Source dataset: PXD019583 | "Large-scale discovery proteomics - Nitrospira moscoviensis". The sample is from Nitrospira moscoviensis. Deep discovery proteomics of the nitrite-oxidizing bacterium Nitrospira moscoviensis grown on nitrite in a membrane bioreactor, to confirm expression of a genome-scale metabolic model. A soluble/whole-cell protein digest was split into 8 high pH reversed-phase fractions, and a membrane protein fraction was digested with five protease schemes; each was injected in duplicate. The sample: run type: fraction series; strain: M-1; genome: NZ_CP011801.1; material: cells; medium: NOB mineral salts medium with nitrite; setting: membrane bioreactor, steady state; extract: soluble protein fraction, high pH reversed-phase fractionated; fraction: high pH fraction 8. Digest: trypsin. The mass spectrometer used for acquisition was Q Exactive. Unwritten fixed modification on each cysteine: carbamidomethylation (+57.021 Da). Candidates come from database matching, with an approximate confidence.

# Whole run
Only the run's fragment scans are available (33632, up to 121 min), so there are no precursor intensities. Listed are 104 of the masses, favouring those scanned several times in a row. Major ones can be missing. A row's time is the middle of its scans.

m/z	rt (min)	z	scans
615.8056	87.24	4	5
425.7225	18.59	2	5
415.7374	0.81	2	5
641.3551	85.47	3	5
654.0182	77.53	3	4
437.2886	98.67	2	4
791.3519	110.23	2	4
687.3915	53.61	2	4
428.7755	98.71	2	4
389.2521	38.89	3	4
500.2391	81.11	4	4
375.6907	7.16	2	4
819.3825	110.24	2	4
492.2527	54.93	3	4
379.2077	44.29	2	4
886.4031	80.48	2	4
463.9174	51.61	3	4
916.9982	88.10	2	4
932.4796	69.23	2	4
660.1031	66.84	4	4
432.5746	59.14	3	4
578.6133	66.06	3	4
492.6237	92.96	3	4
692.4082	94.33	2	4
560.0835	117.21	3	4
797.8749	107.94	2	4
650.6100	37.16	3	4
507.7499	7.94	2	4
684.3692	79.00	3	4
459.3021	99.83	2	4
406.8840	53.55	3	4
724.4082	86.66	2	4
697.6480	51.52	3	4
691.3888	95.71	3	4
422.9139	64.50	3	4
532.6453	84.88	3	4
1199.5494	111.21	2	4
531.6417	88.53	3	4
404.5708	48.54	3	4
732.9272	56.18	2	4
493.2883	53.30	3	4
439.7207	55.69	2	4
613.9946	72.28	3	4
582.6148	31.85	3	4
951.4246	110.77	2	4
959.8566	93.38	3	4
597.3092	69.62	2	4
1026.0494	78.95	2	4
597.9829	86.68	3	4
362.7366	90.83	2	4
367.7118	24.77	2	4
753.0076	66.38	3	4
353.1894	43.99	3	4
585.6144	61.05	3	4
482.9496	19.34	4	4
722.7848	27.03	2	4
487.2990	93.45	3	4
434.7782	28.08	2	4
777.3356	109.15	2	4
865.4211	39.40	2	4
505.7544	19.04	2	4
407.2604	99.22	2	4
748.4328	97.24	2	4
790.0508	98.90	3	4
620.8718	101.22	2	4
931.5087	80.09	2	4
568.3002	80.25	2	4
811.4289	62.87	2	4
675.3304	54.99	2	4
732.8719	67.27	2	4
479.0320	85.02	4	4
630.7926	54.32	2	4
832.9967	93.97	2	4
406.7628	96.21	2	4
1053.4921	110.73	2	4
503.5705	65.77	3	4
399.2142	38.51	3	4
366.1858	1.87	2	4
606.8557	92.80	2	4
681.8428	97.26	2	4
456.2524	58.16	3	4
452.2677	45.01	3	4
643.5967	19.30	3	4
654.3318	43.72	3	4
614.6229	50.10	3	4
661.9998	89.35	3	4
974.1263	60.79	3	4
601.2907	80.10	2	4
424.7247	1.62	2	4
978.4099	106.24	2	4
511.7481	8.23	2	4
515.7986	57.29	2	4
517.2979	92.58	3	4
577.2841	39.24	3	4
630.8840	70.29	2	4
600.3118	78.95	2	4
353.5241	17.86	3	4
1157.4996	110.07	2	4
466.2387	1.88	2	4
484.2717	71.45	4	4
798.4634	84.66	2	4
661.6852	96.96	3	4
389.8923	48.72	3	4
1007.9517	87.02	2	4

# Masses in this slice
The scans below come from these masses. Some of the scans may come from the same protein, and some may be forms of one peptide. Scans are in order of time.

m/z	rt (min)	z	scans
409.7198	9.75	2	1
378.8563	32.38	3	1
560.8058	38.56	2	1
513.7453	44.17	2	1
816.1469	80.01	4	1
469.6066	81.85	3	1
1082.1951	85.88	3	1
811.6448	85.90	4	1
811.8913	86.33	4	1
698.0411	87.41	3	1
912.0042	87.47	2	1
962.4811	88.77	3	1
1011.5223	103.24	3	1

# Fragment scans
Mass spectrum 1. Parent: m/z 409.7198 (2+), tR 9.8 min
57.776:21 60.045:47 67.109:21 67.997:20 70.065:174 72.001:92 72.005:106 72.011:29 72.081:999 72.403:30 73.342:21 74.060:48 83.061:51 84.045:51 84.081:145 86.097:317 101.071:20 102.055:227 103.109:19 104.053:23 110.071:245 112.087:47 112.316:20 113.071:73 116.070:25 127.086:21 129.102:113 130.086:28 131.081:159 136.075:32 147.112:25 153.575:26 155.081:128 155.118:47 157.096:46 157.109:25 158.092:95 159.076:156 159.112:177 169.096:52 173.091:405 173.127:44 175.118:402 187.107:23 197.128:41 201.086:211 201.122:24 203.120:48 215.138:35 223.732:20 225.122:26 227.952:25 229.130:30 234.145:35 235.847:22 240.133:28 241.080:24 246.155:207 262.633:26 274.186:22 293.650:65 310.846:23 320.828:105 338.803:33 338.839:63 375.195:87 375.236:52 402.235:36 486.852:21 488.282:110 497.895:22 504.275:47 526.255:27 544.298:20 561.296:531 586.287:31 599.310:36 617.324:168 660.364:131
Annotation:
175.118 → y1 +R
274.186 → y2 +V
375.236 → y3 +T
504.275 → y4 +E
561.296 → y5 +G
660.364 → y6 +V
159.076 → b2 +AS
157.109 → y1-18
158.092 → y1-17
240.133 → b3-18
131.081 → a2
60.045 → immonium S
72.081 → immonium V
74.060 → immonium T
84.045 → immonium E-18
102.055 → immonium E
112.087 → immonium R-17
Sequence: ASVGETVR (firm)

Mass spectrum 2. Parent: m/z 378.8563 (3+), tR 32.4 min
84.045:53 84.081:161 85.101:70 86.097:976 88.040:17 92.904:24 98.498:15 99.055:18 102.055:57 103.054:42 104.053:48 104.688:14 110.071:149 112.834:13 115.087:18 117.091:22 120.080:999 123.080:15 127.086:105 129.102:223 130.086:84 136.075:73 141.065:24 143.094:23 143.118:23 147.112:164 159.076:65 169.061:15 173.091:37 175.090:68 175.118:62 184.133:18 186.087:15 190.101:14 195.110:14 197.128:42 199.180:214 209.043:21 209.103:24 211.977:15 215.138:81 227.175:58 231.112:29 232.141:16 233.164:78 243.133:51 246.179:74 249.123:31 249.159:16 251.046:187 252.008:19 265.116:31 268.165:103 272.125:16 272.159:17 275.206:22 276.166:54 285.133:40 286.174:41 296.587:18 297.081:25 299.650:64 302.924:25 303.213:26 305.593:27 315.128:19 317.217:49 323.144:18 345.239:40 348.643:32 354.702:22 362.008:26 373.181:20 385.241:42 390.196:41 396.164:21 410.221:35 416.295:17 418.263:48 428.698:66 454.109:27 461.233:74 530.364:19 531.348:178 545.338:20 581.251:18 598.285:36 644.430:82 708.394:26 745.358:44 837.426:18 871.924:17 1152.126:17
Annotation:
147.112 → y1 +K
461.233 → y4 +ANE
598.285 → y5 +H
299.650 → y5^2
249.123 → y6^3 +F
390.196 → b3 +FLE
745.358 → b6 +FHA
373.181 → b6^2
129.102 → y1-18
130.086 → y1-17
581.251 → y5-17
428.698 → y7-18^2
233.164 → a2
186.087 → int AN
209.103 → int HA
215.138 → int LE-28
243.133 → int LE
285.133 → int FH
315.128 → int ANE
323.144 → int HAN
84.045 → immonium E-18
84.081 → immonium K-17
86.097 → immonium L/I
102.055 → immonium E
110.071 → immonium H
120.080 → immonium F
Sequence: FLEFHANEK (firm)

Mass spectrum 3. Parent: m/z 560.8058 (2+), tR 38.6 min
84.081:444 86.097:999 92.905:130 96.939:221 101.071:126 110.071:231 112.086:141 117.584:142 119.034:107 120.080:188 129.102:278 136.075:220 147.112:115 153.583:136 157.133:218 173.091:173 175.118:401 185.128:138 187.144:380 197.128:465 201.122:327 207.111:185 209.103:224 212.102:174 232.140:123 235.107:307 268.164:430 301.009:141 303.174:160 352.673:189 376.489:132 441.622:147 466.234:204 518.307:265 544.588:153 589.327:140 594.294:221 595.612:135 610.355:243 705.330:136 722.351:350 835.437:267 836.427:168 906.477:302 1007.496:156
Annotation:
175.118 → y1 +R
232.140 → y2 +G
303.174 → y3 +A
466.234 → y4 +Y
594.294 → y5 +Q
722.351 → y6 +Q
835.437 → y7 +L
906.477 → y8 +A
705.330 → y6-17
197.128 → b2-18
268.164 → b3-18
187.144 → a2
157.133 → int AL-28
173.091 → int TA
185.128 → int AL
207.111 → int YA-28
235.107 → int YA
86.097 → immonium L/I
101.071 → immonium Q
112.086 → immonium R-17
136.075 → immonium Y
Sequence: LTALQQYAGR (firm)

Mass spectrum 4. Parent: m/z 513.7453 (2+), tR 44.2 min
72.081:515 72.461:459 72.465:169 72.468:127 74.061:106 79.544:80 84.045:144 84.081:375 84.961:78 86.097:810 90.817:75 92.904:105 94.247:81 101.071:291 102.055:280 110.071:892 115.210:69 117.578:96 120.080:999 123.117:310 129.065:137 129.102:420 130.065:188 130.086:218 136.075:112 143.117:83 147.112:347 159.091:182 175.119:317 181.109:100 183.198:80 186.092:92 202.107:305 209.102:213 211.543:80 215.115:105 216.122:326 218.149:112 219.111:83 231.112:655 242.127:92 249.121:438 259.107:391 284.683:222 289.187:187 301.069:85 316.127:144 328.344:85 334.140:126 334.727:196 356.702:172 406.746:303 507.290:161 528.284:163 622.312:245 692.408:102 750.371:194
Annotation:
147.112 → y1 +K
218.149 → y2 +A
289.187 → y3 +A
507.290 → y5 +AF
622.312 → y6 +D
750.371 → y8 +GA
334.140 → b3 +EFG
129.102 → y1-18
130.086 → y1-17
259.107 → b2-18
316.127 → b3-18
102.055 → a1
249.121 → a2
84.045 → immonium E-18
84.081 → immonium K-17
120.080 → immonium F
Sequence: EFGADAFAAK (firm)

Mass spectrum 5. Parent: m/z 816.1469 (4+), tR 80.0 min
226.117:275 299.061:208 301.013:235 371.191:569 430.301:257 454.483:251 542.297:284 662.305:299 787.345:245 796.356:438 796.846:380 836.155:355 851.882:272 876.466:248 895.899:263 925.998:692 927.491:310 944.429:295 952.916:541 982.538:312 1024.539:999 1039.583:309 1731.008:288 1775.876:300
Annotation:
542.297 → y4
927.491 → y9
1024.539 → y10 +P
662.305 → b12^2
796.356 → b16^2
895.899 → b19^2 +AGA
952.916 → b20^2 +N
787.345 → b16-18^2
851.882 → b18-17^2
944.429 → b20-17^2
226.117 → int PGA
Sequence: FAHNM[+15.9949]DLHAVNGPGGGAGANLAFPGATGVFTFK as its M+2 isotope (tentative)

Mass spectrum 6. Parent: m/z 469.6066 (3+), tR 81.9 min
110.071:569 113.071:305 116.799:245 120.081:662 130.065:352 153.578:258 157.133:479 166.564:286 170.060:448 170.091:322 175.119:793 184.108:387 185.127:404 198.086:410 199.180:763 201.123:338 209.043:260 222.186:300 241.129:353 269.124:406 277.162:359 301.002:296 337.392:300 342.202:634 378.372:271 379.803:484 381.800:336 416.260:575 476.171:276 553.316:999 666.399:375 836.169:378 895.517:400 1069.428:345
Annotation:
175.119 → y1 +R
416.260 → y3 +QI
553.316 → y4 +H
277.162 → y4^2
666.399 → y5 +L
198.086 → b3-18
269.124 → b4-18
342.202 → int LLD
110.071 → immonium H
Sequence: GGTALLDLLHQIR (good)

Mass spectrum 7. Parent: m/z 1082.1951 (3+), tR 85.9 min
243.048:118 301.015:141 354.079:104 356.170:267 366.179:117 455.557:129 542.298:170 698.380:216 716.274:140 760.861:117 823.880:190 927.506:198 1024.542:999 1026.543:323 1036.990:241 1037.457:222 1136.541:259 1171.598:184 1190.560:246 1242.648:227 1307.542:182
Annotation:
542.298 → y4
698.380 → y6 +GV
927.506 → y9 +GAT
1024.542 → y10 +P
1171.598 → y11 +F
1242.648 → y12 +A
356.170 → b3 +FAH
716.274 → b6 +NMD
1037.457 → b9 +LHA
1136.541 → b10 +V
823.880 → b17^2
1036.990 → b22^2
366.179 → int DLH
Sequence: FAHNMDLHAVNGPGGGAGANLAFPGATGVFTFK as its M+1 isotope (good)

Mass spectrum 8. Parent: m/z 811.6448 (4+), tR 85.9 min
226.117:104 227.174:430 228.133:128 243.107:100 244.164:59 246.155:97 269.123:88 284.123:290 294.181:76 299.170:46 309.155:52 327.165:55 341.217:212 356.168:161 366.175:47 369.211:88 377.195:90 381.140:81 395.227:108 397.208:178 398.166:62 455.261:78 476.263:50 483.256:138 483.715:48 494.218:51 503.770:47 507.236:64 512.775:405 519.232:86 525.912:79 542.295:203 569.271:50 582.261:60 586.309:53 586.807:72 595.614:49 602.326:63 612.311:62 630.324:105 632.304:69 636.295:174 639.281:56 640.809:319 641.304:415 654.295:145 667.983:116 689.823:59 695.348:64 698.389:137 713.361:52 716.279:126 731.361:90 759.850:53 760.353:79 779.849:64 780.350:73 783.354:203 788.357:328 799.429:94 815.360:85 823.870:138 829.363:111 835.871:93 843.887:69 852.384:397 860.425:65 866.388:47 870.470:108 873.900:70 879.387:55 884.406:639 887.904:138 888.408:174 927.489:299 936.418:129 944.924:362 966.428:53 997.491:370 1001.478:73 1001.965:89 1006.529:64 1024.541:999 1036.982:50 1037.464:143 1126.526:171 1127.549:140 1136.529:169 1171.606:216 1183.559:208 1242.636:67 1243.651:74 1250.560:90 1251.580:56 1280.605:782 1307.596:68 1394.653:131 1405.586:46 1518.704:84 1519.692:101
Annotation:
294.181 → y2 +FK
395.227 → y3 +T
542.295 → y4 +F
698.389 → y6 +GV
799.429 → y7 +T
870.470 → y8 +A
927.489 → y9 +G
1024.541 → y10 +P
512.775 → y10^2
1171.606 → y11 +F
586.309 → y11^2
1242.636 → y12 +A
997.491 → y22^2
356.168 → b3 +FAH
716.279 → b6 +NMD
829.363 → b7 +L
966.428 → b8 +H
483.715 → b8^2
1037.464 → b9 +A
519.232 → b9^2
1136.529 → b10 +V
1250.560 → b11 +N
1307.596 → b12 +G
654.295 → b12^2
1518.704 → b15 +PGG
759.850 → b15^2
788.357 → b16^2 +G
525.912 → b16^3
823.870 → b17^2 +A
852.384 → b18^2 +G
887.904 → b19^2 +A
944.924 → b20^2 +N
1001.478 → b21^2 +L
667.983 → b21^3
1036.982 → b22^2 +A
1006.529 → y10-18
503.770 → y10-18^2
779.849 → b16-17^2
815.360 → b17-17^2
843.887 → b18-17^2
879.387 → b19-17^2
936.418 → b20-17^2
226.117 → int PGA
228.133 → int NL
243.107 → int GAN
269.123 → int NGP
299.170 → int ANL
327.165 → int PGAT
366.175 → int DLH
483.256 → int PGATGV
586.807 → y11^2+i
760.353 → b15^2+i
780.350 → b16-17^2+i
888.408 → b19^2+i
Sequence: FAHNMDLHAVNGPGGGAGANLAFPGATGVFTFK (firm)
Likely also present: LLNPGEITFCVMAR/2 at m/z 810.91, with b2 227.174, y2 246.155, b3 341.217, y3 377.195, y4 476.263, y5 636.295, y7 884.406, y9 1126.526, y10 1183.559, y11 1280.605, y12 1394.653

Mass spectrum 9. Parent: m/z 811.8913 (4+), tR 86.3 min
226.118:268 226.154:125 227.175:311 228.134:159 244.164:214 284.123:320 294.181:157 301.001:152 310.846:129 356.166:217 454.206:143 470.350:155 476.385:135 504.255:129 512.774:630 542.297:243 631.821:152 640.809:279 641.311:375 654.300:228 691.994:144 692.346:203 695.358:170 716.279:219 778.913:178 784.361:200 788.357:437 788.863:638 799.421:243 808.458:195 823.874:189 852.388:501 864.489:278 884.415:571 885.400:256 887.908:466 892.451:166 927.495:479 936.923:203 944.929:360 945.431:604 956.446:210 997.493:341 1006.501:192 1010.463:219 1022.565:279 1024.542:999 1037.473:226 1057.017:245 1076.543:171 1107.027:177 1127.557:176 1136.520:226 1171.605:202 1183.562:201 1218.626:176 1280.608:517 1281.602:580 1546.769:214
Against scan 8, the neutral mass is about 0.99 Da heavier. Shared peaks include scan 8's b19^2, y2, y4, y7, y9, y10, y10^2 and y11. Moved by the same mass, divided by the ion's charge: that scan's b20^2 to 945.431.
Annotation:
294.181 → y2 +FK
542.297 → y4 +FT
799.421 → y7 +TGV
927.495 → y9 +GA
1024.542 → y10 +P
512.774 → y10^2
1171.605 → y11 +F
892.451 → y19^2
356.166 → b3 +FAH
716.279 → b6 +NMD
1037.473 → b9 +LHA
1136.520 → b10 +V
654.300 → b12^2 +NG
788.357 → b16^2
823.874 → b17^2 +A
852.388 → b18^2 +G
887.908 → b19^2 +A
945.431 → b20^2 +N[+0.9840]
691.994 → b22^3 +LA
504.255 → y10-17^2
936.923 → b20-17^2
226.118 → int PGA
788.863 → b16^2+i
Sequence: FAHNMDLHAVNGPGGGAGAN[+0.9840]LAFPGATGVFTFK (good)

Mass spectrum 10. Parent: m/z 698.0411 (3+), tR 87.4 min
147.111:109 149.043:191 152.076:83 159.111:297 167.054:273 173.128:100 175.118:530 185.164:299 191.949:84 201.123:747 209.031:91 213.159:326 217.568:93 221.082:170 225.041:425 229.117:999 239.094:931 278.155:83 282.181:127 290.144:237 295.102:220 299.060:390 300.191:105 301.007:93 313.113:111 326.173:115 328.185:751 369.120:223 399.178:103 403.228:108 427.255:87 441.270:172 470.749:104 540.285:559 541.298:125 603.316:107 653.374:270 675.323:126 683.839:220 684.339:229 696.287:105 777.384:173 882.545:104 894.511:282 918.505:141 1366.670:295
Annotation:
175.118 → y1 +R
290.144 → y2 +D
403.228 → y3 +L
540.285 → y4 +H
653.374 → y5 +L
894.511 → y7 +QL
1366.670 → y12
683.839 → y12^2
229.117 → b2 +DL
328.185 → b3 +V
441.270 → b4 +L
675.323 → y12-17^2
201.123 → a2
300.191 → a3
185.164 → int LV-28
213.159 → int LV
684.339 → y12^2+i
Sequence: DLVLVSVGGDQDQLLHLDR (good)

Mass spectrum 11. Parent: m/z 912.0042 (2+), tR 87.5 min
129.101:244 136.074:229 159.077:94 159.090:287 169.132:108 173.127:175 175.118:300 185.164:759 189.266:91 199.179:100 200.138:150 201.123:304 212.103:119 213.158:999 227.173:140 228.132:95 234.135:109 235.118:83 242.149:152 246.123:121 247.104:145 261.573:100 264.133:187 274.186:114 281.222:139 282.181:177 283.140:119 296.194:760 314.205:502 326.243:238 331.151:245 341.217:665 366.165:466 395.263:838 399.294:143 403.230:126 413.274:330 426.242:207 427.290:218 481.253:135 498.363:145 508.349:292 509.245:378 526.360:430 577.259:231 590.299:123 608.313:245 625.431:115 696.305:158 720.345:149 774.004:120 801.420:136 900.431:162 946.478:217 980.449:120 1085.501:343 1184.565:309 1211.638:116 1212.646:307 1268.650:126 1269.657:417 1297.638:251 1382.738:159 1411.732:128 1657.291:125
Annotation:
366.165 → y3 +PYS
577.259 → y5 +PN
1085.501 → y10
1184.565 → y11 +V
1297.638 → y12 +L
213.158 → b2 +LV
326.243 → b3 +L
413.274 → b4 +S
526.360 → b5 +L
696.305 → y6-18
395.263 → b4-18
508.349 → b5-18
185.164 → a2
498.363 → a5
296.194 → int LSL-18
314.205 → int LSL
427.290 → int LSLL
136.074 → immonium Y
Sequence: LVLSLLVGQSVHPNPYS (firm)
Likely also present: VIQVIGPVVDVEFPPGR/2 at m/z 911.01, with y1 175.118, b3 341.217, y4 426.242, y7 801.420, y11 1211.638, y12 1268.650

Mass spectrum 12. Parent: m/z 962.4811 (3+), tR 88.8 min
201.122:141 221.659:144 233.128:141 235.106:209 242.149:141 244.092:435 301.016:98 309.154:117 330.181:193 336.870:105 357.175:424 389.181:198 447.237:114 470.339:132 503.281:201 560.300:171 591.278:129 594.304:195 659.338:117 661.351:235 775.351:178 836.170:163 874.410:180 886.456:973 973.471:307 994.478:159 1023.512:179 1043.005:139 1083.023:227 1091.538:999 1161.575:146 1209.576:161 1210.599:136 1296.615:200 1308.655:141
Annotation:
503.281 → y5
560.300 → y6 +G
661.351 → y7 +T
886.456 → y9 +PQ
1023.512 → y10 +H
1209.576 → y11 +W
1308.655 → y12 +V
994.478 → y18^2
1043.005 → y19^2 +P
1091.538 → y20^2 +P
235.106 → b2 +FS
591.278 → b5 +IDQ
1083.023 → y20-17^2
330.181 → b3-18
201.122 → int SI
242.149 → int QI
244.092 → int DQ
357.175 → int IDQ
Sequence: FSIDQIPPGTYQMVVWHPQTGPGTTK (good)

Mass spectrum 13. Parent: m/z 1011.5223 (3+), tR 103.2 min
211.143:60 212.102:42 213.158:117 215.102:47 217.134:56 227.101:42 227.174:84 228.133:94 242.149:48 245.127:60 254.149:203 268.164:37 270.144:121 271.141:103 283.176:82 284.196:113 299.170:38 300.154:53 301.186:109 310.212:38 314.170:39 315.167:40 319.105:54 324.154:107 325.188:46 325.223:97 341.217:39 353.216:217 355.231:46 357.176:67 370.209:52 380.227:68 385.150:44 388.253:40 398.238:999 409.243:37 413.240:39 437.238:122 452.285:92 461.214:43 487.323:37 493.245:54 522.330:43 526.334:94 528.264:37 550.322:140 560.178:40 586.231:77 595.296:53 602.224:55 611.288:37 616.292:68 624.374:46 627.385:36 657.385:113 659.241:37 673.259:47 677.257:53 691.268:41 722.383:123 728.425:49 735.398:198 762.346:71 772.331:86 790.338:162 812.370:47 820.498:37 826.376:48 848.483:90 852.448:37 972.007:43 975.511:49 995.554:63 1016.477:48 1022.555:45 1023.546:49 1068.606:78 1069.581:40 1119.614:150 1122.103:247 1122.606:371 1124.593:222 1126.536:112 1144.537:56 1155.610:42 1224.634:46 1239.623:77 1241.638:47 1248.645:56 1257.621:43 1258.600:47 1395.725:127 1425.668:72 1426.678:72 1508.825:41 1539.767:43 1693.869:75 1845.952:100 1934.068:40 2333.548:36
Annotation:
301.186 → y3 +PGK
398.238 → y4 +P
526.334 → y5 +K
627.385 → y6 +T
728.425 → y7 +T
1022.555 → y9 +FF
1119.614 → y10 +P
1248.645 → y11 +E
1395.725 → y12 +F
1508.825 → y13 +I
1693.869 → y15 +GQ
1122.103 → y20^2
677.257 → b7
790.338 → b8 +I
283.176 → y3-18
380.227 → y4-18
602.224 → b6-18
659.241 → b7-18
772.331 → b8-18
762.346 → a8
268.164 → int GIP
284.196 → int LLG
299.170 → int LGQ
319.105 → int TGC
324.154 → int PPE
413.240 → int ELLG
437.238 → int IPPE
493.245 → int PFFT
550.322 → int PPELL
722.383 → int PFFTTK
1122.606 → y20^2+i
Sequence: VSDTGCGIPPELLGQIFEPFFTTKPPGK (good)

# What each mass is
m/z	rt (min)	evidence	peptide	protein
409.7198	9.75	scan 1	ASVGETVR	Cu-NIR (A0A0K2G7F6)
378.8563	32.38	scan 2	FLEFHANEK	PilZ domain-containing protein (A0A0K2G7C0)
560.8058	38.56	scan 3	LTALQQYAGR	holB
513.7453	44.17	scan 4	EFGADAFAAK	htpX
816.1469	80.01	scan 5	FAHNM[+15.9949]DLHAVNGPGGGAGANLAFPGATGVFTFK as its M+2 isotope (uncertain)	Cu-NIR (A0A0K2G7F6), if the peptide is right
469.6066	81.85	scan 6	GGTALLDLLHQIR	histidine kinase (A0A0K2GHZ9)
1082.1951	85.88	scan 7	FAHNMDLHAVNGPGGGAGANLAFPGATGVFTFK as its M+1 isotope	Cu-NIR (A0A0K2G7F6)
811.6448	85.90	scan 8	FAHNMDLHAVNGPGGGAGANLAFPGATGVFTFK	Cu-NIR (A0A0K2G7F6)
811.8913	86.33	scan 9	FAHNMDLHAVNGPGGGAGAN[+0.9840]LAFPGATGVFTFK	Cu-NIR (A0A0K2G7F6)
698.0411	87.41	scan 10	DLVLVSVGGDQDQLLHLDR	holB
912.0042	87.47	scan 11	LVLSLLVGQSVHPNPYS	PilZ domain-containing protein (A0A0K2G7C0)
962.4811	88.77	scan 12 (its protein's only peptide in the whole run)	FSIDQIPPGTYQMVVWHPQTGPGTTK	Uncharacterized protein (A0A0K2GGG6) (rests on one peptide)
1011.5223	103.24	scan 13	VSDTGCGIPPELLGQIFEPFFTTKPPGK	histidine kinase (A0A0K2GHZ9)

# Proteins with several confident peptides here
- Scans 1, 7, 8 and 9: 2 peptides of Cu-NIR (NITMOv2_0086, A0A0K2G7F6). These scans cover residues 22-54 and 149-156 of its 252 residues. Scan 5 may belong here too.
- Scans 2 and 11: 2 peptides of PilZ domain-containing protein (NITMOv2_0417, A0A0K2G7C0). These scans cover residues 140-148 and 154-170 of its 170 residues.
- Scans 3 and 10: 2 peptides of DNA polymerase III subunit delta' (holB, A0A0K2GFV6). These scans cover residues 286-314 of its 364 residues.
- Scans 6 and 13: 2 peptides of histidine kinase (NITMOv2_4092, A0A0K2GHZ9). These scans cover residues 51-63 and 308-335 of its 382 residues.